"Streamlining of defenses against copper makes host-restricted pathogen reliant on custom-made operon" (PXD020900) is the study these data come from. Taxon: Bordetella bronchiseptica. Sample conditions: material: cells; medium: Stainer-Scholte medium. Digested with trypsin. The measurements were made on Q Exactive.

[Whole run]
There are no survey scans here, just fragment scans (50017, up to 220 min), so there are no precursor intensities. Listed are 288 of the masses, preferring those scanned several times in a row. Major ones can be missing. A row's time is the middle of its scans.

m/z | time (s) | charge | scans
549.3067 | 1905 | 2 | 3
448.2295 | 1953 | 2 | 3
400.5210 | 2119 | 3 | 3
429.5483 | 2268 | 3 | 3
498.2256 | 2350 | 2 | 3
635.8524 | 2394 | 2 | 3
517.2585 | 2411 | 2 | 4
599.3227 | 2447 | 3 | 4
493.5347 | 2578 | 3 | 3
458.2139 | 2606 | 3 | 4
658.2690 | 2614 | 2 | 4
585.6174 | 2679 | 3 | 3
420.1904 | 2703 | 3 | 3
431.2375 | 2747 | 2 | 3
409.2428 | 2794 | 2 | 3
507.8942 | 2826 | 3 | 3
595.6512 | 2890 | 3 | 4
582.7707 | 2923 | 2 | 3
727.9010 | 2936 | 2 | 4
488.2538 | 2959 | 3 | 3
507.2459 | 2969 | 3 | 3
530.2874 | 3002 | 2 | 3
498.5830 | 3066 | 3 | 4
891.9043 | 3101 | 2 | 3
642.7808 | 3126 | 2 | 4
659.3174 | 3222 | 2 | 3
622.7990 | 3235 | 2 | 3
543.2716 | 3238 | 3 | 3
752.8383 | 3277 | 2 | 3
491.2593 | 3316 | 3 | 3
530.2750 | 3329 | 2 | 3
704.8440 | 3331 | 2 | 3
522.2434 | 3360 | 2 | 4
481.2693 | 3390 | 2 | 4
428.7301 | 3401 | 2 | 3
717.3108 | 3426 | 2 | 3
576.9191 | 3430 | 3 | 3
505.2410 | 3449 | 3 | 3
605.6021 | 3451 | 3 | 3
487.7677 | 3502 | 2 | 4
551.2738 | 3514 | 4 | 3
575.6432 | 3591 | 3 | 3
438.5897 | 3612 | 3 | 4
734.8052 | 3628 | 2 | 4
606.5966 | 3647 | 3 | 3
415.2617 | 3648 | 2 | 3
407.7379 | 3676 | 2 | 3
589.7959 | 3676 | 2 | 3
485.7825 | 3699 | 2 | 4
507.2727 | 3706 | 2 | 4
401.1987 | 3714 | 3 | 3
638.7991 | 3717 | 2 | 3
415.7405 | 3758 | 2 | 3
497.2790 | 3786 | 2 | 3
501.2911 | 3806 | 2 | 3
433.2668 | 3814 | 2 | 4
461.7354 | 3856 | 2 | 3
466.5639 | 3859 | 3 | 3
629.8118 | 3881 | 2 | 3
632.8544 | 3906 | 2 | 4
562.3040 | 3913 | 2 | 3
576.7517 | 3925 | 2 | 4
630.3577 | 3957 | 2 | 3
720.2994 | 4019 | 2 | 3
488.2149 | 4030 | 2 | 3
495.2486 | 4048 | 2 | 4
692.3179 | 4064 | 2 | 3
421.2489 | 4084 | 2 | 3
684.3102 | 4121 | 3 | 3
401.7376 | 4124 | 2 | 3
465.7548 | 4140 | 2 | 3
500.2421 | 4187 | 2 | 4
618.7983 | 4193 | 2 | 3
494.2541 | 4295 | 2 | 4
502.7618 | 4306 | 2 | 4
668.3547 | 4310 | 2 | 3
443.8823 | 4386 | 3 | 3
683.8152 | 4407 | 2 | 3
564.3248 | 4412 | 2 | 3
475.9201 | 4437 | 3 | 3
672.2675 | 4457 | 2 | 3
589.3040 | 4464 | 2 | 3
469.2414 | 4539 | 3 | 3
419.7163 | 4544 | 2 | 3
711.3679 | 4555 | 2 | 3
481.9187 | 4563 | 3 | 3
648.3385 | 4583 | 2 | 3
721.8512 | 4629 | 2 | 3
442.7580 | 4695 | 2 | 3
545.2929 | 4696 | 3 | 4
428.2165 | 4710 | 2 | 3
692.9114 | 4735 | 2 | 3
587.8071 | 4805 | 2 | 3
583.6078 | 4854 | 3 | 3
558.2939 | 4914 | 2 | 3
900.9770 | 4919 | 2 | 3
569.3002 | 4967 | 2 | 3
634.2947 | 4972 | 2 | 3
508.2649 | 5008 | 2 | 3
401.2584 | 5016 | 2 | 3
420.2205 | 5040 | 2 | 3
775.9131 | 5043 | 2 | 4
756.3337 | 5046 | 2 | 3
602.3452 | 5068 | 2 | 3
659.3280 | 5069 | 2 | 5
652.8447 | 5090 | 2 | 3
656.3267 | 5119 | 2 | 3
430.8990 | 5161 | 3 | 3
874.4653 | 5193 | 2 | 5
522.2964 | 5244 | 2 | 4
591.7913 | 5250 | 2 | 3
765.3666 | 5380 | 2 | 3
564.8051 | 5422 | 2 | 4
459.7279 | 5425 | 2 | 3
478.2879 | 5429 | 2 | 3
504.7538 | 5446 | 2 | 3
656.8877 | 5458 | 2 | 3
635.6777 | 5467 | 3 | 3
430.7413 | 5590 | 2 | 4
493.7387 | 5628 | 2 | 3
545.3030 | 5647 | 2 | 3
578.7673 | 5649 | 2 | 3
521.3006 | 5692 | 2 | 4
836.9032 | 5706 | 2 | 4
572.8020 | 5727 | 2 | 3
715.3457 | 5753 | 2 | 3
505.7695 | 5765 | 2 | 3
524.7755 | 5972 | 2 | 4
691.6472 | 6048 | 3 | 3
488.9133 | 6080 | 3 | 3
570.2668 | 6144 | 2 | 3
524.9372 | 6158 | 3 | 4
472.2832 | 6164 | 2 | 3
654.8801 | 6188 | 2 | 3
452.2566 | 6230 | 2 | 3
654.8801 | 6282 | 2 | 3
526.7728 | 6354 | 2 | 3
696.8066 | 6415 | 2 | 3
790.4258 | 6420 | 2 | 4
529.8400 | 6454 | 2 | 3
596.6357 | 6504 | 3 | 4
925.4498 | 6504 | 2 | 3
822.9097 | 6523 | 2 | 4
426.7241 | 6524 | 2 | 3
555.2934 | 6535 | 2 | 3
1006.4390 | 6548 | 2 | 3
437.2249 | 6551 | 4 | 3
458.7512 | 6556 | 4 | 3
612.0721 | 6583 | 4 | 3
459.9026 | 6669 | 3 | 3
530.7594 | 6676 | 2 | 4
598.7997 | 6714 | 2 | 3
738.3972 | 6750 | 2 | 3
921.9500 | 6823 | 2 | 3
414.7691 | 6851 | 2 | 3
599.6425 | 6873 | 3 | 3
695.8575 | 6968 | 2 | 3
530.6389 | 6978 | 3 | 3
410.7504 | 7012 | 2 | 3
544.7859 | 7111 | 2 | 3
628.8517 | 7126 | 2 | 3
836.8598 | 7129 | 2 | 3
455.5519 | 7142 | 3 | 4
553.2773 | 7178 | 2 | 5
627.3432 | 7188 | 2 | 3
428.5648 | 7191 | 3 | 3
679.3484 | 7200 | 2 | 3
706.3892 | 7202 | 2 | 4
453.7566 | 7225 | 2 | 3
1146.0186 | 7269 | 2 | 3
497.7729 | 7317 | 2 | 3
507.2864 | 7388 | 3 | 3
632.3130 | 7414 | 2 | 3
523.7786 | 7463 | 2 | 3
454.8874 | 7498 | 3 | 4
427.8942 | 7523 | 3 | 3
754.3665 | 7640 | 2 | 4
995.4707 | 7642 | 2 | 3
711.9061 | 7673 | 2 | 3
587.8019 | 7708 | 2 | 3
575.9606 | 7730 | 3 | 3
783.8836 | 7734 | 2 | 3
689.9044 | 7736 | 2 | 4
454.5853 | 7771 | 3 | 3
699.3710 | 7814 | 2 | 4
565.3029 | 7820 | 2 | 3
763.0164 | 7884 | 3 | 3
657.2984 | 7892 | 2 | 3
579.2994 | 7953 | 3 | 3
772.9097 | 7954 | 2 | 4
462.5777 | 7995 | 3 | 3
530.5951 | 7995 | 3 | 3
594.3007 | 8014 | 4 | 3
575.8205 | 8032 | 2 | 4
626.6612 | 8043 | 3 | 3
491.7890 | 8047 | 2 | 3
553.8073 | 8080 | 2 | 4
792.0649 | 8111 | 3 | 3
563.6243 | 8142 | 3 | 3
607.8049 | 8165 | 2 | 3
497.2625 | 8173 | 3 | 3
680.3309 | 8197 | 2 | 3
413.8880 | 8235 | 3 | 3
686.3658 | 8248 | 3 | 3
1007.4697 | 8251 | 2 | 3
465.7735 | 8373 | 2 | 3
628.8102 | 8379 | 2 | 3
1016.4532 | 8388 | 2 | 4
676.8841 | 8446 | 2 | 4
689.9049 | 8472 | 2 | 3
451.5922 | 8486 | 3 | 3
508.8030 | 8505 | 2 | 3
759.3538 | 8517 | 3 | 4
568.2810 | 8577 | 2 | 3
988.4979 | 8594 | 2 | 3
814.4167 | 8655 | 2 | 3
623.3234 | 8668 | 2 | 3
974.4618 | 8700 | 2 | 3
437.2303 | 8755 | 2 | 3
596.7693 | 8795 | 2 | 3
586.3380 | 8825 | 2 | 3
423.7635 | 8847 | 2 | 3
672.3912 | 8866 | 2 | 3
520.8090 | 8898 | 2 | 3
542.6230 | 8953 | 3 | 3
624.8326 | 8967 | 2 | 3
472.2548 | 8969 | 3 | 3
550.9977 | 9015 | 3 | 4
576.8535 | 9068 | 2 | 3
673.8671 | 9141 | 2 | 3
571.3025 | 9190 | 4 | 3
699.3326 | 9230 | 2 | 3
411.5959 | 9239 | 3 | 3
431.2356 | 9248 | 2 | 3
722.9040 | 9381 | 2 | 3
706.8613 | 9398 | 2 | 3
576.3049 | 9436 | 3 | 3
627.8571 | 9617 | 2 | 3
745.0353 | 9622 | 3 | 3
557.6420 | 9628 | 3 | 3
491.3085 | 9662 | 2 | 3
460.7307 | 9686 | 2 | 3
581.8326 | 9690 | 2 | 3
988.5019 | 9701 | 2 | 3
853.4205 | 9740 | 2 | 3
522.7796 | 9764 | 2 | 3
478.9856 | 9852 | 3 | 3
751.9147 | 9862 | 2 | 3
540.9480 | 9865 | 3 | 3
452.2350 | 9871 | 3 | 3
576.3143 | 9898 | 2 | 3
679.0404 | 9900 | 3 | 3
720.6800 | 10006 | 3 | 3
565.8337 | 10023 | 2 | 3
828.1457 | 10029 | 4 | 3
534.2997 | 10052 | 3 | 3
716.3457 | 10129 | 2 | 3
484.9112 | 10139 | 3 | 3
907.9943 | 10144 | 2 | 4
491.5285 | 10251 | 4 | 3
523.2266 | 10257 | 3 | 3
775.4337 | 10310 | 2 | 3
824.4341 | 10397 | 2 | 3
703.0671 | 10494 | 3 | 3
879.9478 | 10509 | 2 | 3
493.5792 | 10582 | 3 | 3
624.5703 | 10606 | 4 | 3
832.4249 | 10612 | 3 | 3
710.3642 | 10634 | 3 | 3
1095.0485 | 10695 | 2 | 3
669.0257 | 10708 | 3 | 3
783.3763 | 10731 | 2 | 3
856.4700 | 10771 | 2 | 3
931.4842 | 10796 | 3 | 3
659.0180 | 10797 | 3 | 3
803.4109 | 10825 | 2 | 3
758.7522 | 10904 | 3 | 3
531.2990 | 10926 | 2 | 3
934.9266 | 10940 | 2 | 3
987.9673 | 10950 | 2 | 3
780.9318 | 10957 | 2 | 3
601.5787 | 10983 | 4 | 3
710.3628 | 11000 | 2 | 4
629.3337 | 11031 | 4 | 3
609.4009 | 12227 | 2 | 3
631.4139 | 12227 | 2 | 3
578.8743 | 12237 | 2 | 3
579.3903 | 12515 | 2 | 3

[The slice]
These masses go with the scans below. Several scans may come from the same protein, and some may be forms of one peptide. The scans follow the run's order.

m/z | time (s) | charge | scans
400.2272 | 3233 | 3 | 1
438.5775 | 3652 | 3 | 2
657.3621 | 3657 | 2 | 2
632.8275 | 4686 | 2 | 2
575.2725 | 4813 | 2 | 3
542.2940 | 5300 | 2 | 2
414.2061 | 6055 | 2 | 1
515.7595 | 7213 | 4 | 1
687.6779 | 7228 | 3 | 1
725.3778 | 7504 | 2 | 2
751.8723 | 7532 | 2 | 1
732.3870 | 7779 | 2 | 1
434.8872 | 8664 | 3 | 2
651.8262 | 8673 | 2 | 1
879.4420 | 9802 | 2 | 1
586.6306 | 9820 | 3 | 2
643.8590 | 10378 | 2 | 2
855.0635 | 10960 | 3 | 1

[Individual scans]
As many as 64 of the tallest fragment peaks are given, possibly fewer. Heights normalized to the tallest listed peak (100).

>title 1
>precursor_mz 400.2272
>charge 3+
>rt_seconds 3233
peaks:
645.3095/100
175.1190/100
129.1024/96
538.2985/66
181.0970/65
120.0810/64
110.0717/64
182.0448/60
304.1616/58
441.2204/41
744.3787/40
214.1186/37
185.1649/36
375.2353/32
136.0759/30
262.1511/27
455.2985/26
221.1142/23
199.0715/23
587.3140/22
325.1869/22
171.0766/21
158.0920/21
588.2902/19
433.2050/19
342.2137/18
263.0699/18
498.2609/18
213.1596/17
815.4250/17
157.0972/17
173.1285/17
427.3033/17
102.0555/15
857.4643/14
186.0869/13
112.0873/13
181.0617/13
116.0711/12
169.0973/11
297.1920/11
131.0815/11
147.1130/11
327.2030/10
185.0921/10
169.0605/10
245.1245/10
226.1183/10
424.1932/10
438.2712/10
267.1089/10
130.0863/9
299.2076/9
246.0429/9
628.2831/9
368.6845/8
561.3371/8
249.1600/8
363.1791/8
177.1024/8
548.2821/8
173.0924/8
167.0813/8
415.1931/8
Fragment ions: y1 = 175.12 | y2 = 304.16 | y3 = 441.22 | y3^2+ = 221.11 | y4 = 588.29 | y5 = 645.31 | y6 = 744.38 | y7 = 857.46 | b4 = 342.21 | b5 = 455.30 | y1-17 = 158.09 | y3-17 = 424.19 | y5-17 = 628.28 | b2-17 = 169.10 | b3-17 = 226.12 | b4-17 = 325.19 | b5-17 = 438.27 | b7-18^2+ = 297.19 | a5 = 427.30 | int(GV-28) = 129.10 | int(GV) = 157.10 | int(VL-28) = 185.16 | int(VL) = 213.16 | int(GGV) = 214.12 | int(HE) = 267.11 | int(GGVL) = 327.20 | imm. E = 102.06 | imm. H = 110.07 | imm. R-17 = 112.09 | imm. F = 120.08
Proposed peptides:
#1 KGGVLVGFHER, probability 99%
From: 23S rRNA (uracil(1939)-C(5))-methyltransferase RlmD (rlmD, Q7WI42)

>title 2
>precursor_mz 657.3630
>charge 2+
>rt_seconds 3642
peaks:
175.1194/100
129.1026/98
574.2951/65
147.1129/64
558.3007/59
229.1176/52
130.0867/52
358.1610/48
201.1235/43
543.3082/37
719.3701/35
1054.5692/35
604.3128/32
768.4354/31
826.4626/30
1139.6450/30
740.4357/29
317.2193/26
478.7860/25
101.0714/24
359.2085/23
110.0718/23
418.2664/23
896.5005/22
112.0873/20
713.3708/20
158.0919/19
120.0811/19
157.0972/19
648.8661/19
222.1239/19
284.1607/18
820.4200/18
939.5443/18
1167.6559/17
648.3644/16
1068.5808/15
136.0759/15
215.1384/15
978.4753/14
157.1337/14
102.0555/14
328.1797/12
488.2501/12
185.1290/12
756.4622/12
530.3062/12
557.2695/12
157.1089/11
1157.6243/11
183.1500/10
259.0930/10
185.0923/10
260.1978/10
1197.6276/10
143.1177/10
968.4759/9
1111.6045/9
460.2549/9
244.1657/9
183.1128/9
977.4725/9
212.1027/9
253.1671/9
Fragment ions: y1 = 175.12 | y5 = 574.30 | y8^2+ = 478.79 | y9^2+ = 543.31 | b2 = 229.12 | b3 = 358.16 | b6 = 740.44 | y1-18 = 157.11 | y1-17 = 158.09 | y5-17 = 557.27 | y6-17 = 713.37 | y8-17 = 939.54 | y9-17 = 1068.58 | y10-17 = 1197.63 | a2 = 201.12 | parent-18^2+ = 648.36 | imm. Q = 101.07 | imm. E = 102.06 | imm. R-17 = 112.09 | parent-18^2+ isotope = 648.87
Proposed peptides:
#1 VEEILRPSSQR, probability 90%
From: 23S rRNA (uracil(1939)-C(5))-methyltransferase RlmD (rlmD, Q7WI42)
Likely co-fragmented peptide: RSVSQPLQTGIK, 2+, precursor 657.38. Ions: y1 = 147.11 | y2 = 260.20 | y3 = 317.22 | y4 = 418.27 | b5 = 558.30 | y7 = 756.46 | b7 = 768.44 | b8 = 896.50 | b10 = 1054.57 | b11 = 1167.66

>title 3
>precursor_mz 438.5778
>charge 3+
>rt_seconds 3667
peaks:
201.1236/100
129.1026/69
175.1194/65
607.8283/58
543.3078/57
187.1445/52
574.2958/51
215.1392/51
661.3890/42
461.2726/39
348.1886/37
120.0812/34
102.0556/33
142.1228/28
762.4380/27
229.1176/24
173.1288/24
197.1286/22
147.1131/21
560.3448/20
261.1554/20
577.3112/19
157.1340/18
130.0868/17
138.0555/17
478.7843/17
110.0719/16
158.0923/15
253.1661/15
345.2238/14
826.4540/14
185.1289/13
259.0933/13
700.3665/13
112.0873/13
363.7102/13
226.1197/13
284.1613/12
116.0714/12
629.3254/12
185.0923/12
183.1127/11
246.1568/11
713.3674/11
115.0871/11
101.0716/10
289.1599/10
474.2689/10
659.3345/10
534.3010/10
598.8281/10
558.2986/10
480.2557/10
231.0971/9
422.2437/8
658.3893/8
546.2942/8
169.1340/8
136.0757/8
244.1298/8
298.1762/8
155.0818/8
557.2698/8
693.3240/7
The same neutral mass as scan 2, in a different charge state and at about the same time. Recurring here: that scan's b2, y1, y5, y8^2+ and y9^2+.
Fragment ions: y1 = 175.12 | y5 = 574.30 | y7^2+ = 422.24 | y8^2+ = 478.78 | y9^2+ = 543.31 | y10^2+ = 607.83 | b2 = 229.12 | y1-17 = 158.09 | y5-17 = 557.27 | y6-17 = 713.37 | y7-17 = 826.45 | y9-18^2+ = 534.30 | y10-18^2+ = 598.83 | a2 = 201.12 | imm. Q = 101.07 | imm. E = 102.06 | imm. R-17 = 112.09
Proposed peptides:
#1 VEEILRPSSQR, probability 99%
From: 23S rRNA (uracil(1939)-C(5))-methyltransferase RlmD (rlmD, Q7WI42)

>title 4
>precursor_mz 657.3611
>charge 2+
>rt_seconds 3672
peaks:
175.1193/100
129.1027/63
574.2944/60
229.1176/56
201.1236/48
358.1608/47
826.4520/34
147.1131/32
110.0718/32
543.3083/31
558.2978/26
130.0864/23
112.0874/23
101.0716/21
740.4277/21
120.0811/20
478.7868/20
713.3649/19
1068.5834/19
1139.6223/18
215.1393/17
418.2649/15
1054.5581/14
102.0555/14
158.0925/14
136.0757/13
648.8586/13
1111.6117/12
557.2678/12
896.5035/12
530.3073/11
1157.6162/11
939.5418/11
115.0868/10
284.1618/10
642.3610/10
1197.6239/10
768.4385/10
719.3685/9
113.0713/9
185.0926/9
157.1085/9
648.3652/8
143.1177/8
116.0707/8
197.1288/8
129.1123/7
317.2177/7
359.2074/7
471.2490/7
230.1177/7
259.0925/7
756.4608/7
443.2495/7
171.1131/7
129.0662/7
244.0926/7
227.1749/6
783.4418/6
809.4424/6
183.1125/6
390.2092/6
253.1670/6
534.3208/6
Same precursor as scan 2. The peaks in common include that scan's b2, b3, b6, y1, y5, y8^2+ and y9^2+.
Fragment ions: y1 = 175.12 | y3 = 390.21 | y5 = 574.29 | y8^2+ = 478.79 | y9^2+ = 543.31 | b2 = 229.12 | b3 = 358.16 | b4 = 471.25 | b6 = 740.43 | y1-18 = 157.11 | y1-17 = 158.09 | y5-17 = 557.27 | y6-17 = 713.36 | y7-17 = 826.45 | y8-17 = 939.54 | y9-17 = 1068.58 | y10-17 = 1197.62 | a2 = 201.12 | a4 = 443.25 | parent-18^2+ = 648.37 | parent-17^2+ = 648.86 | int(PS) = 185.09 | int(IL) = 227.17 | int(EE) = 259.09 | imm. Q = 101.07 | imm. E = 102.06 | imm. R-17 = 112.09 | imm. R = 129.11
Proposed peptides:
#1 VEEILRPSSQR, probability 99%
From: 23S rRNA (uracil(1939)-C(5))-methyltransferase RlmD (rlmD, Q7WI42)

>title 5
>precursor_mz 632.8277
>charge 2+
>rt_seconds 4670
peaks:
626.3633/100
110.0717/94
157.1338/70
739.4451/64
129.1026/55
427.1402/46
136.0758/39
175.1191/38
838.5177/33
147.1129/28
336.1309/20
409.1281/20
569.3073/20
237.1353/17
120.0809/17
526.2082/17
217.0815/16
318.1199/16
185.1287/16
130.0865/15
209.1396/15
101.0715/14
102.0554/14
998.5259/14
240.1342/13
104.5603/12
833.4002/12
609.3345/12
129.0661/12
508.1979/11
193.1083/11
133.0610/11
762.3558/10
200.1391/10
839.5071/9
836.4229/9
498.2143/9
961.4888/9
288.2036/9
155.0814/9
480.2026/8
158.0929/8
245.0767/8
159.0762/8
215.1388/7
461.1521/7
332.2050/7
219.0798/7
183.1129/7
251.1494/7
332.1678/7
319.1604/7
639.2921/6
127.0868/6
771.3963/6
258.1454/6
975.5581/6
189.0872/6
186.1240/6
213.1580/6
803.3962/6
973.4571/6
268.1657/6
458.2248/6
Fragment ions: y1 = 175.12 | y6 = 626.36 | y7 = 739.45 | y8 = 838.52 | b3 = 427.14 | b4 = 526.21 | b5 = 639.29 | b7 = 833.40 | y1-17 = 158.09 | y6-17 = 609.33 | b3-18 = 409.13 | b4-18 = 508.20 | a1 = 102.06 | a4 = 498.21 | int(HV-28) = 209.14 | int(VL) = 213.16 | int(HV) = 237.14 | int(AVS-18) = 240.13 | int(AVS) = 258.15 | int(PAV) = 268.17 | imm. H = 110.07
Proposed peptides:
#1 EC[+57.0215]HVLPPAVSR, probability 99%
From: 23S rRNA (uracil(1939)-C(5))-methyltransferase RlmD (rlmD, Q7WI42)

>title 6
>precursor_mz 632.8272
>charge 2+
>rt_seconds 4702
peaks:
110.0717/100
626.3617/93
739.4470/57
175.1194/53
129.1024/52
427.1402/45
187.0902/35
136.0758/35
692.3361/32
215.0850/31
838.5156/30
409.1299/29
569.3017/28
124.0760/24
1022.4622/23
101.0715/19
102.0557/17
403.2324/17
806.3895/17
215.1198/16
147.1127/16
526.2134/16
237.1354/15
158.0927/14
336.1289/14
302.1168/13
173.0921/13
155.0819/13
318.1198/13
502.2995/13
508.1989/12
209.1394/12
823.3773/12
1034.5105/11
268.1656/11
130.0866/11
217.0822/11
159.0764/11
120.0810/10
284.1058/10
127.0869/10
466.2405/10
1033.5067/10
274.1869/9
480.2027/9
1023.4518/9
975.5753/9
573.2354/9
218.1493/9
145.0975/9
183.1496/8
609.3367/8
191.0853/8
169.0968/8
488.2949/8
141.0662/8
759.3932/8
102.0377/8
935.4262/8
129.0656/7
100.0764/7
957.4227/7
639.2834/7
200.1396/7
The same precursor as scan 5. Recurring here: scan 5's b3, b4, y1, y6, y7 and y8.
Fragment ions: y1 = 175.12 | y6 = 626.36 | y7 = 739.45 | y8 = 838.52 | y9 = 975.58 | y9^2+ = 488.29 | b3 = 427.14 | b4 = 526.21 | y1-17 = 158.09 | y6-17 = 609.34 | b3-18 = 409.13 | b4-18 = 508.20 | a1 = 102.06 | int(PA) = 169.10 | int(HV-28) = 209.14 | int(HV) = 237.14 | int(PAV) = 268.17 | imm. H = 110.07
Proposed peptides:
#1 EC[+57.0215]HVLPPAVSR, probability 99%
From: 23S rRNA (uracil(1939)-C(5))-methyltransferase RlmD (rlmD, Q7WI42)

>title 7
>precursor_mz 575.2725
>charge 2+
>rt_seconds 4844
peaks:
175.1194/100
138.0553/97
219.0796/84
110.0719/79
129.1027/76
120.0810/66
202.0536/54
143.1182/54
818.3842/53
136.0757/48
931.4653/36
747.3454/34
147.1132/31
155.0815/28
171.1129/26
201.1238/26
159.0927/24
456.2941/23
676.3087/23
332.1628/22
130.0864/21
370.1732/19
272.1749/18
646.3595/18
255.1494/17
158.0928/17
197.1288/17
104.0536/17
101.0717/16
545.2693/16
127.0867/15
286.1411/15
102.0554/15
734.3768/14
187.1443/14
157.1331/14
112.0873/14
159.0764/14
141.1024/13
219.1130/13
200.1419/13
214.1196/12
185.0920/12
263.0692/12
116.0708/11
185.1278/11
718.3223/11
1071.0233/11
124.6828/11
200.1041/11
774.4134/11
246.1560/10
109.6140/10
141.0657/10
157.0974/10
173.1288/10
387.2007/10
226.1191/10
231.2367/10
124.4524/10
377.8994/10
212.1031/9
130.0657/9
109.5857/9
Fragment ions: y1 = 175.12 | y3 = 387.20 | y5 = 545.27 | y6 = 676.31 | y7 = 747.35 | y8 = 818.38 | y9 = 931.47 | b2 = 219.08 | b3 = 332.16 | y1-17 = 158.09 | y3-17 = 370.17 | b2-64 = 155.08 | imm. M = 104.05 | imm. R-17 = 112.09
Proposed peptides:
#1 AM[+15.9949]IAAMSAPDR, probability 99%
From: 23S rRNA (uracil(1939)-C(5))-methyltransferase RlmD (rlmD, Q7WI42)

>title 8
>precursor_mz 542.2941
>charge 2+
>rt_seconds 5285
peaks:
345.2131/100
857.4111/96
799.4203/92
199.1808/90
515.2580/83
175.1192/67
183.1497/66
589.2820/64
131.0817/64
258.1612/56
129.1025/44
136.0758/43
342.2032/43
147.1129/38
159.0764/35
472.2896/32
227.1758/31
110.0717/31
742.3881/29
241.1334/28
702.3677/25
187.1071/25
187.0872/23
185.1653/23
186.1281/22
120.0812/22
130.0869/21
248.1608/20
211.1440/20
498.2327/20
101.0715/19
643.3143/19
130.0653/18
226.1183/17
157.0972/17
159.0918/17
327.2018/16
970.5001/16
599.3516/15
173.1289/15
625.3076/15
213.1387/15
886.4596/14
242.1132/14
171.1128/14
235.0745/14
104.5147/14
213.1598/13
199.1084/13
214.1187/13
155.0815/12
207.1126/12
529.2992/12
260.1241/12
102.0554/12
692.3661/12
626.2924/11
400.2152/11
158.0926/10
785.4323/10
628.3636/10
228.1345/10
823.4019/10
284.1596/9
Fragment ions: y1 = 175.12 | y4 = 515.26 | y5 = 643.31 | y6 = 742.39 | y7 = 857.41 | y8 = 970.50 | b2 = 227.18 | b3 = 342.20 | y1-17 = 158.09 | y4-17 = 498.23 | y5-18 = 625.31 | y5-17 = 626.29 | a2 = 199.18 | imm. Q = 101.07
Proposed peptides:
#1 LLDVQPQDR, probability 99%
From: 23S rRNA (uracil(1939)-C(5))-methyltransferase RlmD (rlmD, Q7WI42)

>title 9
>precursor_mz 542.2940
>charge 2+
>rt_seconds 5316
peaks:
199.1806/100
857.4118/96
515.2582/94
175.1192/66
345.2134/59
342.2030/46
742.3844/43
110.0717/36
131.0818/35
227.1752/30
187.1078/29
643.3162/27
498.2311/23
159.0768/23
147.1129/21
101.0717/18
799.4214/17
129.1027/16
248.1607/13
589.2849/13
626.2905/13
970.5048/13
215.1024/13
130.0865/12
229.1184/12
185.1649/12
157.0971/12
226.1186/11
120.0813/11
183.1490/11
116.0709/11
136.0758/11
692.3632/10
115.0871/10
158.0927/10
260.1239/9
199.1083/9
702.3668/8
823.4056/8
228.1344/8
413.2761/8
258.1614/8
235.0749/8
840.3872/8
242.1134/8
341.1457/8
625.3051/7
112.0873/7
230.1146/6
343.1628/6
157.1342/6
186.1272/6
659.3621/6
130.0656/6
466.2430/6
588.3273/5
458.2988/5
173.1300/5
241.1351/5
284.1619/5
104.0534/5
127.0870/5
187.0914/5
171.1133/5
Same precursor as scan 8. Shared peaks include that scan's b2, b3, y1, y4, y5, y6, y7 and y8.
Fragment ions: y1 = 175.12 | y4 = 515.26 | y5 = 643.32 | y6 = 742.38 | y7 = 857.41 | y8 = 970.50 | b2 = 227.18 | b3 = 342.20 | y1-17 = 158.09 | y4-17 = 498.23 | y5-18 = 625.31 | y5-17 = 626.29 | y7-17 = 840.39 | a2 = 199.18 | int(DV-28) = 187.11 | int(DV) = 215.10 | int(QP) = 226.12 | int(VQ) = 228.13 | int(LD) = 229.12 | int(PQD) = 341.15 | int(DVQ) = 343.16 | imm. Q = 101.07 | imm. R-17 = 112.09
Proposed peptides:
#1 LLDVQPQDR, probability 99%
From: 23S rRNA (uracil(1939)-C(5))-methyltransferase RlmD (rlmD, Q7WI42)
Likely co-fragmented peptide: SATMSM[+15.9949]IPTK, 2+, precursor 541.77. Ions: y1 = 147.11 | b2 = 159.08 | y2 = 248.16 | b3 = 260.12 | y3 = 345.21 | y4 = 458.30 | y6 = 692.36 | y7 = 823.41

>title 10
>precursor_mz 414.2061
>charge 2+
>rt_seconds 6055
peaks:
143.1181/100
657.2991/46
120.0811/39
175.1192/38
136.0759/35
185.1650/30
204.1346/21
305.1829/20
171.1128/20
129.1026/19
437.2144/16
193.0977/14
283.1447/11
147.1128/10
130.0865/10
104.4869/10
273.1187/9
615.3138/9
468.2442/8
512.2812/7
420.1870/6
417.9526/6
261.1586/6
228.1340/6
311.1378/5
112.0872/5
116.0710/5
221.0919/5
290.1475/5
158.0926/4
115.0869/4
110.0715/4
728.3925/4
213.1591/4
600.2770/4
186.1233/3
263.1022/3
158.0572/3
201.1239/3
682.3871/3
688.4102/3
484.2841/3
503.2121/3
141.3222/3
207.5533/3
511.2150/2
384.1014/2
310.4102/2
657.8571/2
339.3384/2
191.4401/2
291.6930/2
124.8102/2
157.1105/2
Fragment ions: y1 = 175.12 | y2 = 290.15 | y3 = 437.21 | y4 = 600.28 | y5 = 657.30 | b2 = 171.11 | b3 = 228.13 | y1-17 = 158.09 | y2-17 = 273.12 | y3-17 = 420.19 | a2 = 143.12 | int(GY-28) = 193.10 | int(GY) = 221.09 | int(FD) = 263.10 | int(YF-28) = 283.14 | int(YF) = 311.14 | imm. R-17 = 112.09 | imm. F = 120.08 | imm. Y = 136.08
Proposed peptides:
#1 GLGYFDR, probability 99%
From: 23S rRNA (uracil(1939)-C(5))-methyltransferase RlmD (rlmD, Q7WI42)

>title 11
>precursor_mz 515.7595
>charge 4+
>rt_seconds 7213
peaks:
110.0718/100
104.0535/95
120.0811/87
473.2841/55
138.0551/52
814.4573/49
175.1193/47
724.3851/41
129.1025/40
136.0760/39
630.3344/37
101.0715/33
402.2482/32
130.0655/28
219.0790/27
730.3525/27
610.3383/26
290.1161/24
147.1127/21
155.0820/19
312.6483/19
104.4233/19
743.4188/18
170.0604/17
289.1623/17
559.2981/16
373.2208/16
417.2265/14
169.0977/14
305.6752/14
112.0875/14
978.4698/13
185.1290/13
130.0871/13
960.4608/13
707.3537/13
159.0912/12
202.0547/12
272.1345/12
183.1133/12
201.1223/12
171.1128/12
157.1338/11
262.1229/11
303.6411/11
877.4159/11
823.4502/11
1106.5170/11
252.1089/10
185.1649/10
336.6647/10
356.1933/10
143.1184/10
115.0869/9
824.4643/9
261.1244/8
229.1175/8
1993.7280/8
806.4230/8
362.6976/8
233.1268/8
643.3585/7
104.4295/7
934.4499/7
Fragment ions: y1 = 175.12 | y2 = 289.16 | y3 = 402.25 | y4 = 473.28 | y5 = 610.34 | y5^2+ = 305.68 | y6 = 724.39 | y6^2+ = 362.70 | y7 = 823.45 | y2-17 = 272.13 | y6-17 = 707.35 | y7-17 = 806.42 | b16-18^2+ = 934.45 | int(AI-28) = 157.13 | int(AI) = 185.13 | int(PY-28) = 233.13 | int(NH) = 252.11 | int(PY) = 261.12 | int(PYR) = 417.23 | int(PYRPTD) = 730.35 | imm. Q = 101.07 | imm. M = 104.05 | imm. H = 110.07 | imm. R-17 = 112.09 | imm. F = 120.08 | imm. Y = 136.08
Proposed peptides:
#1 MPYRPTDFTQVNHAINR, probability 90%
From: 23S rRNA (uracil(1939)-C(5))-methyltransferase RlmD (rlmD, Q7WI42)

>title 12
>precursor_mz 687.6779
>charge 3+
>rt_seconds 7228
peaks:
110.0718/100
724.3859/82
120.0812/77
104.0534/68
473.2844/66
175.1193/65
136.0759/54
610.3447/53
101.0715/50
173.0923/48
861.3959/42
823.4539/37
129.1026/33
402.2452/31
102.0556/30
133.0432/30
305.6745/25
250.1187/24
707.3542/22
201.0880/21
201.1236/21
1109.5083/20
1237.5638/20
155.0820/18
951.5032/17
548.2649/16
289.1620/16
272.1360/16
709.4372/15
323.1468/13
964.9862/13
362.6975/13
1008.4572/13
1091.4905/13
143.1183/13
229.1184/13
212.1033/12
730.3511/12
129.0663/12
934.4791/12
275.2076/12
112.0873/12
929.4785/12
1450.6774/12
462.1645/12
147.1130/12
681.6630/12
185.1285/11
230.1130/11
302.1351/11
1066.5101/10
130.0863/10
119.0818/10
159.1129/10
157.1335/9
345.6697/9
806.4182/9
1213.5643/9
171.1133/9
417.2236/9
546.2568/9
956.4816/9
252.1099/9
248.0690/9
Fragment ions: y1 = 175.12 | y2 = 289.16 | y3 = 402.25 | y4 = 473.28 | y5 = 610.34 | y5^2+ = 305.67 | y6 = 724.39 | y6^2+ = 362.70 | y7 = 823.45 | y8 = 951.50 | y16^2+ = 964.99 | b4 = 548.26 | b7 = 861.40 | b8 = 1008.46 | b9 = 1109.51 | b10 = 1237.56 | b12 = 1450.68 | y2-17 = 272.14 | y6-17 = 707.35 | y7-17 = 806.42 | y8-17 = 934.48 | y16-17^2+ = 956.48 | b9-18 = 1091.49 | b9-18^2+ = 546.26 | parent-17^3+ = 681.66 | int(AI-28) = 157.13 | int(AI) = 185.13 | int(TQ-18) = 212.10 | int(TQ) = 230.11 | int(NH) = 252.11 | int(NHA) = 323.15 | int(PYR) = 417.22 | int(PYRPTD) = 730.35 | imm. Q = 101.07 | imm. M = 104.05 | imm. H = 110.07 | imm. R-17 = 112.09 | imm. F = 120.08 | imm. Y = 136.08
Proposed peptides:
#1 MPYRPTDFTQVNHAINR with an M+1 precursor, probability 99%
From: 23S rRNA (uracil(1939)-C(5))-methyltransferase RlmD (rlmD, Q7WI42)

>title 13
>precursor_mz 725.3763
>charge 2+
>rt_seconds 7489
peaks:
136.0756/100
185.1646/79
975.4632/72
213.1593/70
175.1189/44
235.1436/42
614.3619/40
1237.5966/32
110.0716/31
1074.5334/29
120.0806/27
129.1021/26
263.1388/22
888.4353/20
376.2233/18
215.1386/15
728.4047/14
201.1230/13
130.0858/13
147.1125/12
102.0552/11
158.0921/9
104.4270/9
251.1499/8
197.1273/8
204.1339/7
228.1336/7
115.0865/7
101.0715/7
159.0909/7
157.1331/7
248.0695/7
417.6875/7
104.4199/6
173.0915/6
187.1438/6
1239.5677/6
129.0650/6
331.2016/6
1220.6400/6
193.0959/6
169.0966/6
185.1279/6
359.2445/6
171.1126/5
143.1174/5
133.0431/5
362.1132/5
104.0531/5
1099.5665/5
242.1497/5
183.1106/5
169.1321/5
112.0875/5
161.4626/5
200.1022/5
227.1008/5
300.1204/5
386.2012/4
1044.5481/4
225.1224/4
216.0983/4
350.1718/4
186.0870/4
Fragment ions: y1 = 175.12 | y6 = 614.36 | y7 = 728.40 | y8 = 888.44 | y9 = 975.46 | y10 = 1074.53 | y11 = 1237.60 | b2 = 213.16 | b3 = 376.22 | y1-17 = 158.09 | a2 = 185.16 | int(LA-28) = 157.13 | int(LA) = 185.13 | int(TL-28) = 187.14 | int(TL-18) = 197.13 | int(TL) = 215.14 | int(VY-28) = 235.14 | int(SC[+57.0215]) = 248.07 | int(VY) = 263.14 | int(YVS) = 350.17 | int(SC[+57.0215]N) = 362.11 | imm. R-17 = 112.09 | imm. C(cam) = 133.04 | imm. Y = 136.08
Proposed peptides:
#1 IVYVSC[+57.0215]NPGTLAR, probability 99%
From: 23S rRNA (uracil(1939)-C(5))-methyltransferase RlmD (rlmD, Q7WI42)

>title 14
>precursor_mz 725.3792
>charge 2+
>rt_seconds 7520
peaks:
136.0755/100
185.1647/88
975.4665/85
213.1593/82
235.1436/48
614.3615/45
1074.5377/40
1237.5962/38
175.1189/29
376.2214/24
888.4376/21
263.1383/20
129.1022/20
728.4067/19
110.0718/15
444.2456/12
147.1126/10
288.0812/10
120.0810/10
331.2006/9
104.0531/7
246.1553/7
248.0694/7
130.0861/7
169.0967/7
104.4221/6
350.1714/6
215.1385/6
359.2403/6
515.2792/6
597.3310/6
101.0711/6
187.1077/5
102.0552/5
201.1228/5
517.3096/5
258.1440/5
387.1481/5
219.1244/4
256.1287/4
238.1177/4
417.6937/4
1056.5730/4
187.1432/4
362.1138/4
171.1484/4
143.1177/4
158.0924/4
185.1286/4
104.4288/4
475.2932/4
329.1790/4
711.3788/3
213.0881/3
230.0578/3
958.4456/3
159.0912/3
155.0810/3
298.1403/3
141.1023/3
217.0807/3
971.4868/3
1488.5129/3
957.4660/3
Same precursor as scan 13. The peaks in common include that scan's b3, y1, y6, y7, y8, y9, y10 and y11.
Fragment ions: y1 = 175.12 | y2 = 246.16 | y3 = 359.24 | y5 = 517.31 | y6 = 614.36 | y7 = 728.41 | y8 = 888.44 | y9 = 975.47 | y10 = 1074.54 | y11 = 1237.60 | b2 = 213.16 | b3 = 376.22 | b4 = 475.29 | y1-17 = 158.09 | y6-17 = 597.33 | y7-17 = 711.38 | y9-18 = 957.47 | y9-17 = 958.45 | a2 = 185.16 | int(PG) = 155.08 | int(VS-18) = 169.10 | int(LA) = 185.13 | int(VS) = 187.11 | int(TL-28) = 187.14 | int(TL) = 215.14 | int(SC[+57.0215]-18) = 230.06 | int(VY-28) = 235.14 | int(PGT-18) = 238.12 | int(SC[+57.0215]) = 248.07 | int(PGT) = 256.13 | int(VY) = 263.14 | int(YVS) = 350.17 | int(SC[+57.0215]N) = 362.11 | imm. Y = 136.08
Proposed peptides:
#1 IVYVSC[+57.0215]NPGTLAR, probability 99%
From: 23S rRNA (uracil(1939)-C(5))-methyltransferase RlmD (rlmD, Q7WI42)

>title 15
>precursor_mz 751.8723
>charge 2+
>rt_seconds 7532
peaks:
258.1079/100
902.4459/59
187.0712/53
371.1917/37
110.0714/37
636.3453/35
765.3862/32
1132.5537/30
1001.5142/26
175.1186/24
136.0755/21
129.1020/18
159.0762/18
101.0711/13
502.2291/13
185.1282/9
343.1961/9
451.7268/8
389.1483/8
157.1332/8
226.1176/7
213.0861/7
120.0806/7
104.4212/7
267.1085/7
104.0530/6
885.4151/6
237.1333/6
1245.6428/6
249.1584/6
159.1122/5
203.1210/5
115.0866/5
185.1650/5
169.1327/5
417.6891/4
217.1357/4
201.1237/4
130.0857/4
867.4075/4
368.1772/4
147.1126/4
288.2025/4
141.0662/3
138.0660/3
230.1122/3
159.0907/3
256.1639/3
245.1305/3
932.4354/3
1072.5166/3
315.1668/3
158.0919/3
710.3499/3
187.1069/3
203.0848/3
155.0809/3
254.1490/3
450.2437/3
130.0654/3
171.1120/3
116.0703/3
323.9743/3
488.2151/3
Fragment ions: y1 = 175.12 | y2 = 288.20 | y6 = 636.35 | y7 = 765.39 | y8 = 902.45 | y8^2+ = 451.73 | y9 = 1001.51 | y10 = 1132.55 | y11 = 1245.64 | b2 = 187.07 | b3 = 258.11 | b4 = 371.19 | b5 = 502.23 | b8 = 867.41 | y1-17 = 158.09 | y8-17 = 885.42 | a2 = 159.08 | a3 = 230.11 | a4 = 343.20 | int(AI-28) = 157.13 | int(AI) = 185.13 | int(IM-28) = 217.14 | int(VH) = 237.13 | int(IM) = 245.13 | int(AAI) = 256.16 | int(HE) = 267.11 | int(MVH) = 368.18 | imm. M = 104.05 | imm. H = 110.07 | imm. Y = 136.08
Proposed peptides:
#1 DAAIMVHEGGYALR, probability 99%
From: 23S rRNA (uracil(1939)-C(5))-methyltransferase RlmD (rlmD, Q7WI42)

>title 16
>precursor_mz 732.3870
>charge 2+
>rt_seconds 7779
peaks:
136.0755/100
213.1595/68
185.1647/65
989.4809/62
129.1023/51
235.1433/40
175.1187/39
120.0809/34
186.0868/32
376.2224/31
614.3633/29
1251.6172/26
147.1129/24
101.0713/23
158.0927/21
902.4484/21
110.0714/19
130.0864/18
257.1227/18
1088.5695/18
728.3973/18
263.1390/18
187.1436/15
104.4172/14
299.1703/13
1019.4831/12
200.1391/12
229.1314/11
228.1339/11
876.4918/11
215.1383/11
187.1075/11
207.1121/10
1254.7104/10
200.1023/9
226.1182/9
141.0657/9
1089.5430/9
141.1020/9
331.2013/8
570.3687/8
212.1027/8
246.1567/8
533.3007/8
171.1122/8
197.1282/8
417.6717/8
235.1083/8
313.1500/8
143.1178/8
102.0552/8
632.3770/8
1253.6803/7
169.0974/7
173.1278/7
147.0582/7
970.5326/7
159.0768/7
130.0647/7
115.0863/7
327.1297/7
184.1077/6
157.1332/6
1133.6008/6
Relative to scan 14, the neutral mass is about 14.02 Da heavier. Recurring here: scan 14's b2, b3, y1, y2, y6 and y7. Moved by the same mass: that scan's y8 to 902.45, y9 to 989.48, y11 to 1251.62.
Fragment ions: y1 = 175.12 | y2 = 246.16 | y6 = 614.36 | y7 = 728.40 | y8 = 902.45 | y9 = 989.48 | y11 = 1251.62 | b2 = 213.16 | b3 = 376.22 | y1-17 = 158.09 | y2-17 = 229.13 | y6-17^2+ = 299.17 | a2 = 185.16 | int(GT-18) = 141.07 | int(GT) = 159.08 | int(VS-18) = 169.10 | int(NP-28) = 184.11 | int(VS) = 187.11 | int(TL-28) = 187.14 | int(TL-18) = 197.13 | int(NP) = 212.10 | int(TL) = 215.14 | int(VY-28) = 235.14 | int(VY) = 263.14 | imm. Y = 136.08
Proposed peptides:
#1 IVYVSC[+71.0371]NPGTLAR, probability 90%
From: 23S rRNA (uracil(1939)-C(5))-methyltransferase RlmD (rlmD, Q7WI42)

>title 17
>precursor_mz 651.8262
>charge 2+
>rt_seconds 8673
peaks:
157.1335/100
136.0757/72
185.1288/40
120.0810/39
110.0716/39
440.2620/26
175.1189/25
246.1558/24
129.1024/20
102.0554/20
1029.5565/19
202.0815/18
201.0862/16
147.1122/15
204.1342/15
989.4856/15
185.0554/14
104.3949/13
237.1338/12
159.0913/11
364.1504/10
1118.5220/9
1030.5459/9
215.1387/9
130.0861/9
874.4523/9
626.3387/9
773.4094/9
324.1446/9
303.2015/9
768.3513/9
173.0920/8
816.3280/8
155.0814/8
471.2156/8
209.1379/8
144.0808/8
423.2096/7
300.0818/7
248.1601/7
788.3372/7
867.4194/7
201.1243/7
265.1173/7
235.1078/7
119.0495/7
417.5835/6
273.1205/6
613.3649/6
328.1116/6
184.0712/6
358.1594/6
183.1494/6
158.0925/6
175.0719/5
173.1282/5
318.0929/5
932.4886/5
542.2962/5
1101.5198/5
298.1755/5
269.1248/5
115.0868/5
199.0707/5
Fragment ions: y1 = 147.11 | y2 = 204.13 | y3 = 303.20 | y4 = 440.26 | y5 = 626.34 | y6 = 773.41 | y7 = 874.45 | y8 = 989.49 | y9 = 1118.52 | b2 = 185.13 | y1-18 = 129.10 | y1-17 = 130.09 | a2 = 157.13 | int(HV-28) = 209.14 | int(HV) = 237.13 | int(WH) = 324.14 | int(LED) = 358.16 | int(DTF) = 364.15 | int(WHV) = 423.21 | int(FWH) = 471.22 | imm. E = 102.06 | imm. H = 110.07 | imm. F = 120.08 | imm. W = 159.09
Proposed peptides:
#1 ALEDTFWHVGK, probability 99%
From: 23S rRNA (uracil(1939)-C(5))-methyltransferase RlmD (rlmD, Q7WI42)

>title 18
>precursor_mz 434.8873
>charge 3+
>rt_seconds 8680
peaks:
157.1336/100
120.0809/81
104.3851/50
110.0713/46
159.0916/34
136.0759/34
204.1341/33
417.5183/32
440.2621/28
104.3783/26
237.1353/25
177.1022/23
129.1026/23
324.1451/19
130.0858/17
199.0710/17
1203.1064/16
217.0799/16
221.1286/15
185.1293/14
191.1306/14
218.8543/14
The same neutral mass as scan 17, at another charge and at about the same time. Recurring here: scan 17's b2, y2 and y4.
Fragment ions: y2 = 204.13 | y4 = 440.26 | b2 = 185.13 | y1-18 = 129.10 | y1-17 = 130.09 | a2 = 157.13 | int(DT-18) = 199.07 | int(DT) = 217.08 | int(HV) = 237.14 | int(WH) = 324.15 | imm. H = 110.07 | imm. F = 120.08 | imm. W = 159.09
Proposed peptides:
#1 ALEDTFWHVGK, probability 90%
From: 23S rRNA (uracil(1939)-C(5))-methyltransferase RlmD (rlmD, Q7WI42)

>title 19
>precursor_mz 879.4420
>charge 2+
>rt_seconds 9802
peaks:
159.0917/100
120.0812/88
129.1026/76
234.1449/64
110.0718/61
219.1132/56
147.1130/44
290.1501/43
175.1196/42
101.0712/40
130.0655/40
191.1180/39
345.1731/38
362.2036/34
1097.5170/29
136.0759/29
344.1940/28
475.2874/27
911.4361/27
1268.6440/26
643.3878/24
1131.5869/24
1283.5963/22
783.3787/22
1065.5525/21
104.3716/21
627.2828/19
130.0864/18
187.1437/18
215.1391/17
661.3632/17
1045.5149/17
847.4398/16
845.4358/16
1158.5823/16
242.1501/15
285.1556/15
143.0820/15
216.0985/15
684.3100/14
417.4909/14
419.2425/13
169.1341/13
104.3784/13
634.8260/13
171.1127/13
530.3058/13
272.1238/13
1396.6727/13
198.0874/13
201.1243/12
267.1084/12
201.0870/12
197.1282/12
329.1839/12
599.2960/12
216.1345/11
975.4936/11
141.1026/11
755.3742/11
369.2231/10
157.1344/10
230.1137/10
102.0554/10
Fragment ions: y1 = 147.11 | y2 = 234.14 | y3 = 362.20 | y4 = 475.29 | y5 = 661.36 | y6 = 847.44 | y7 = 975.49 | y9 = 1131.59 | y10 = 1268.64 | y10^2+ = 634.83 | b2 = 219.11 | b3 = 290.15 | b6 = 627.28 | b7 = 684.31 | b8 = 783.38 | b9 = 911.44 | b10 = 1097.52 | b11 = 1283.60 | b12 = 1396.67 | y1-18 = 129.10 | y1-17 = 130.09 | y2-18 = 216.13 | y3-18 = 344.19 | y3-17 = 345.17 | a2 = 191.12 | a6 = 599.30 | int(AA) = 143.08 | int(QS-18) = 198.09 | int(AE) = 201.09 | int(QS) = 216.10 | int(LQ) = 242.15 | int(EH) = 267.11 | int(AAE) = 272.12 | int(GVQ) = 285.16 | int(LQS) = 329.18 | imm. Q = 101.07 | imm. E = 102.06 | imm. H = 110.07 | imm. F = 120.08 | imm. W = 159.09
Proposed peptides:
#1 AFAAEHGVQWWLQSK, probability 99%
From: 23S rRNA (uracil(1939)-C(5))-methyltransferase RlmD (rlmD, Q7WI42)

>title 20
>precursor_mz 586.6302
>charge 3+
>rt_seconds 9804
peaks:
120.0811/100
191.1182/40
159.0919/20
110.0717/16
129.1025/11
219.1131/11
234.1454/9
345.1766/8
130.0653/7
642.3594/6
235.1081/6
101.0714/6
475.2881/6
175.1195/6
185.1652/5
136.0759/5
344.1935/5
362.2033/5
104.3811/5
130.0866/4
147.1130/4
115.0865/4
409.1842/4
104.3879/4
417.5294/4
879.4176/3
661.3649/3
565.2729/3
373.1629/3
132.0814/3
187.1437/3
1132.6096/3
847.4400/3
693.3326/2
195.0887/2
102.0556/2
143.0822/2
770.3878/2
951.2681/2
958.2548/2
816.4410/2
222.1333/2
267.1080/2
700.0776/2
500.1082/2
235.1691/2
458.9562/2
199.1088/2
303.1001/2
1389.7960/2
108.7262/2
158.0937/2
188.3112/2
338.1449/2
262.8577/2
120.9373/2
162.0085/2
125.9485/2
Same neutral mass as scan 19, in a different charge state and at about the same time. The peaks in common include scan 19's b2, y1, y2, y3, y4, y5 and y6.
Fragment ions: y1 = 147.11 | y2 = 234.15 | y3 = 362.20 | y4 = 475.29 | y5 = 661.36 | y6 = 847.44 | y13^2+ = 770.39 | b2 = 219.11 | y1-18 = 129.10 | y1-17 = 130.09 | y3-18 = 344.19 | y3-17 = 345.18 | a2 = 191.12 | int(AA-28) = 115.09 | int(AA) = 143.08 | int(HG) = 195.09 | int(EH) = 267.11 | int(AEH) = 338.14 | int(WW) = 373.16 | int(AAEH) = 409.18 | imm. Q = 101.07 | imm. E = 102.06 | imm. H = 110.07 | imm. F = 120.08 | imm. W = 159.09
Proposed peptides:
#1 AFAAEHGVQWWLQSK, probability 99%
From: 23S rRNA (uracil(1939)-C(5))-methyltransferase RlmD (rlmD, Q7WI42)

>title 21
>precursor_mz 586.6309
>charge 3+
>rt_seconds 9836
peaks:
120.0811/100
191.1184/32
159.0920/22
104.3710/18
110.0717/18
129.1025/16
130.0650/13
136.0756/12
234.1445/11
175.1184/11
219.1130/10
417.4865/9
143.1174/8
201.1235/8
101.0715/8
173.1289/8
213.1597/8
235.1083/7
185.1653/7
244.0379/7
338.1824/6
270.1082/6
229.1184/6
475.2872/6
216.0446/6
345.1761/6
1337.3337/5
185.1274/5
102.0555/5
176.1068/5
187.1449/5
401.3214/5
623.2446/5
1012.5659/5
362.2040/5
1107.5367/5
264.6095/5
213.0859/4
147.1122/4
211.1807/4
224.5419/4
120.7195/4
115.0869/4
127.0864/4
Same neutral mass as scan 19, at another charge. The peaks in common include that scan's b2, y1, y2, y3 and y4.
Fragment ions: y1 = 147.11 | y2 = 234.14 | y3 = 362.20 | y4 = 475.29 | b2 = 219.11 | y1-18 = 129.10 | y3-17 = 345.18 | a2 = 191.12 | imm. Q = 101.07 | imm. E = 102.06 | imm. H = 110.07 | imm. F = 120.08 | imm. W = 159.09
Proposed peptides:
#1 AFAAEHGVQWWLQSK, probability 90%
From: 23S rRNA (uracil(1939)-C(5))-methyltransferase RlmD (rlmD, Q7WI42)

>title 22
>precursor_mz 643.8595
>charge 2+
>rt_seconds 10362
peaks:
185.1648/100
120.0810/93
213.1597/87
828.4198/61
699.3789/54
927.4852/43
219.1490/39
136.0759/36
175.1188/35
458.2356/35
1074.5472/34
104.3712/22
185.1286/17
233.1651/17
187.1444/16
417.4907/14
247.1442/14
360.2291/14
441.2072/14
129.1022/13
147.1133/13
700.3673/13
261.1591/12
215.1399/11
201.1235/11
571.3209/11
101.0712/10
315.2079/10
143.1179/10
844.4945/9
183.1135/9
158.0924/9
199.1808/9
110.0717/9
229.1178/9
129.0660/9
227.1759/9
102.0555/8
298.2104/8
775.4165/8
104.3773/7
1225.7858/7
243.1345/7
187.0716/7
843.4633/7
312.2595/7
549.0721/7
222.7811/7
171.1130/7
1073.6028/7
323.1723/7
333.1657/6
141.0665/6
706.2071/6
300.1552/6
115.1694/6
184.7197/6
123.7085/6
Fragment ions: y1 = 175.12 | y4 = 458.24 | y5 = 571.32 | y7 = 699.38 | y8 = 828.42 | y9 = 927.49 | b2 = 213.16 | b3 = 360.23 | y1-17 = 158.09 | y4-17 = 441.21 | a2 = 185.16 | int(GA-28) = 101.07 | int(GA) = 129.07 | int(AL) = 185.13 | int(EG) = 187.07 | int(VE-28) = 201.12 | int(FV-28) = 219.15 | int(VE) = 229.12 | int(LF-28) = 233.17 | int(FV) = 247.14 | int(LF) = 261.16 | imm. E = 102.06 | imm. F = 120.08
Proposed peptides:
#1 VLFVEGALPGER, probability 99%
From: 23S rRNA (uracil(1939)-C(5))-methyltransferase RlmD (rlmD, Q7WI42)

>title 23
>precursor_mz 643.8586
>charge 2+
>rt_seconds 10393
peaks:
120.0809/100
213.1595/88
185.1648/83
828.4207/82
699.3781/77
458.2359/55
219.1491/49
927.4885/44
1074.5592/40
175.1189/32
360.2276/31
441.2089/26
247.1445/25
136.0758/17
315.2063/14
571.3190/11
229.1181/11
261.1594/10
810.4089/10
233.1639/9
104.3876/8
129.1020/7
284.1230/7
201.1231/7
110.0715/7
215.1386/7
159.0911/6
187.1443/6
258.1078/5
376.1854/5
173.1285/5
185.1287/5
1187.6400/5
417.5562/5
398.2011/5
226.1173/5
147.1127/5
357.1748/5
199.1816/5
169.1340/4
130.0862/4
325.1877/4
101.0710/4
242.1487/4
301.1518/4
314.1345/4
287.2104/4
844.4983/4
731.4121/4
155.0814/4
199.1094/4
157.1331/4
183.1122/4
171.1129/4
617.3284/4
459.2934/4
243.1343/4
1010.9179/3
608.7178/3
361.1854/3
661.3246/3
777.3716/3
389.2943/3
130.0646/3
The same precursor as scan 22. The peaks in common include scan 22's b2, b3, y1, y4, y5, y7, y8 and y9.
Fragment ions: y1 = 175.12 | y3 = 361.19 | y4 = 458.24 | y5 = 571.32 | y7 = 699.38 | y8 = 828.42 | y9 = 927.49 | y10 = 1074.56 | y11 = 1187.64 | b2 = 213.16 | b3 = 360.23 | b4 = 459.29 | y4-17 = 441.21 | y8-18 = 810.41 | a2 = 185.16 | int(PG) = 155.08 | int(AL-28) = 157.13 | int(AL) = 185.13 | int(VE-28) = 201.12 | int(FV-28) = 219.15 | int(VE) = 229.12 | int(LF-28) = 233.16 | int(GAL) = 242.15 | int(FV) = 247.14 | int(EGA) = 258.11 | int(LF) = 261.16 | int(PGE) = 284.12 | int(VEGA) = 357.17 | int(FVE) = 376.19 | imm. F = 120.08
Proposed peptides:
#1 VLFVEGALPGER, probability 99%
From: 23S rRNA (uracil(1939)-C(5))-methyltransferase RlmD (rlmD, Q7WI42)

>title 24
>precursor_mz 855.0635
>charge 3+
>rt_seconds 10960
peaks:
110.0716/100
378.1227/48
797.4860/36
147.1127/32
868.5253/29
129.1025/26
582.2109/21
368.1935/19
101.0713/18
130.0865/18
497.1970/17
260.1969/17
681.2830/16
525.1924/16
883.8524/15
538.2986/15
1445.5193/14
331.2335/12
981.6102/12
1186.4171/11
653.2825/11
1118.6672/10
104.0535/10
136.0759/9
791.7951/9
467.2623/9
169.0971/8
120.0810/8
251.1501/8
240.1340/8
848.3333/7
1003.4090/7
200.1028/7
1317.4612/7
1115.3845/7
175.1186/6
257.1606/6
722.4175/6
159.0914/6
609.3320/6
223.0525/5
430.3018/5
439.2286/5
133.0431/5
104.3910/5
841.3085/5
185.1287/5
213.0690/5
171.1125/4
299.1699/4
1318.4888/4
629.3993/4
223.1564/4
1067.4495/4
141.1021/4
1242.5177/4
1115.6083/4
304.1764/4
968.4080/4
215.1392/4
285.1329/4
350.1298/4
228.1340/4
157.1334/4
Fragment ions: y1 = 147.11 | y2 = 260.20 | y3 = 331.23 | y4 = 430.30 | y6 = 629.40 | y8 = 797.49 | y9 = 868.53 | y10 = 981.61 | y11 = 1118.67 | b3 = 378.12 | b4 = 525.19 | b5 = 582.21 | b6 = 681.28 | b7 = 841.31 | b10 = 1115.38 | b11 = 1186.42 | b12 = 1317.46 | b13 = 1445.52 | b14^2+ = 791.80 | b15^2+ = 848.33 | b16^2+ = 883.85 | b19^2+ = 1003.41 | b20^2+ = 1067.45 | y1-18 = 129.10 | y1-17 = 130.09 | b2-18 = 223.05 | a2 = 213.07 | a3 = 350.13 | a4 = 497.20 | a6 = 653.28 | int(AP-28) = 141.10 | int(LA-28) = 157.13 | int(AP) = 169.10 | int(VA) = 171.11 | int(LA) = 185.13 | int(AQ) = 200.10 | int(HL-28) = 223.16 | int(QV) = 228.13 | int(APA) = 240.13 | int(HL) = 251.15 | int(HF) = 285.13 | int(AQV) = 299.17 | int(PAAQ) = 368.19 | int(PAAQV) = 467.26 | int(PAAQVA) = 538.30 | imm. Q = 101.07 | imm. M = 104.05 | imm. H = 110.07 | imm. F = 120.08 | imm. C(cam) = 133.04
Proposed peptides:
#1 C[+39.9949]PHFGVC[+57.0215]GGC[+57.0215]AMQHLAPAAQVAIK, probability 70%
#2 another sequence or form, probability 30%
From: 23S rRNA (uracil(1939)-C(5))-methyltransferase RlmD (rlmD, Q7WI42), if the peptide is right

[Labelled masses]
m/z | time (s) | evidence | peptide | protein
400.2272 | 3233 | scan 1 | KGGVLVGFHER | rlmD
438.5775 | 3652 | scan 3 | VEEILRPSSQR | rlmD
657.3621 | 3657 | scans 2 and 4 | VEEILRPSSQR | rlmD
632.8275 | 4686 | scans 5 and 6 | EC[+57.0215]HVLPPAVSR | rlmD
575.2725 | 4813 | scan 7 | AM[+15.9949]IAAMSAPDR | rlmD
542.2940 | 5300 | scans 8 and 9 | LLDVQPQDR | rlmD
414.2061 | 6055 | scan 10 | GLGYFDR | rlmD
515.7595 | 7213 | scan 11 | MPYRPTDFTQVNHAINR | rlmD
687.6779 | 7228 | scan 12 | MPYRPTDFTQVNHAINR with an M+1 precursor | rlmD
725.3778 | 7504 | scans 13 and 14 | IVYVSC[+57.0215]NPGTLAR | rlmD
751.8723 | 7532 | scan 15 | DAAIMVHEGGYALR | rlmD
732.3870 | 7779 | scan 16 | IVYVSC[+71.0371]NPGTLAR | rlmD
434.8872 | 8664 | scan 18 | ALEDTFWHVGK | rlmD
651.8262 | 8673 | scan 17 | ALEDTFWHVGK | rlmD
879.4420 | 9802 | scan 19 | AFAAEHGVQWWLQSK | rlmD
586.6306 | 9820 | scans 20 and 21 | AFAAEHGVQWWLQSK | rlmD
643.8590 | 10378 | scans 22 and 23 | VLFVEGALPGER | rlmD
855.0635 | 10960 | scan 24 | C[+39.9949]PHFGVC[+57.0215]GGC[+57.0215]AMQHLAPAAQVAIK (uncertain) | rlmD, if the peptide is right

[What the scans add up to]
- Scans 1, 2, 3, 4, 5, 6, 7, 8, 9, 10, 11, 12, 13, 14, 15, 16, 17, 18, 19, 20, 21, 22 and 23: 12 peptides of 23S rRNA (uracil(1939)-C(5))-methyltransferase RlmD (rlmD, Q7WI42). These scans cover residues 24-35, 52-62, 93-103, 134-144, 154-164, 171-181, 214-228, 255-271, 280-288, 353-359 and 388-414 of its 466 residues. Scan 24 may belong here too.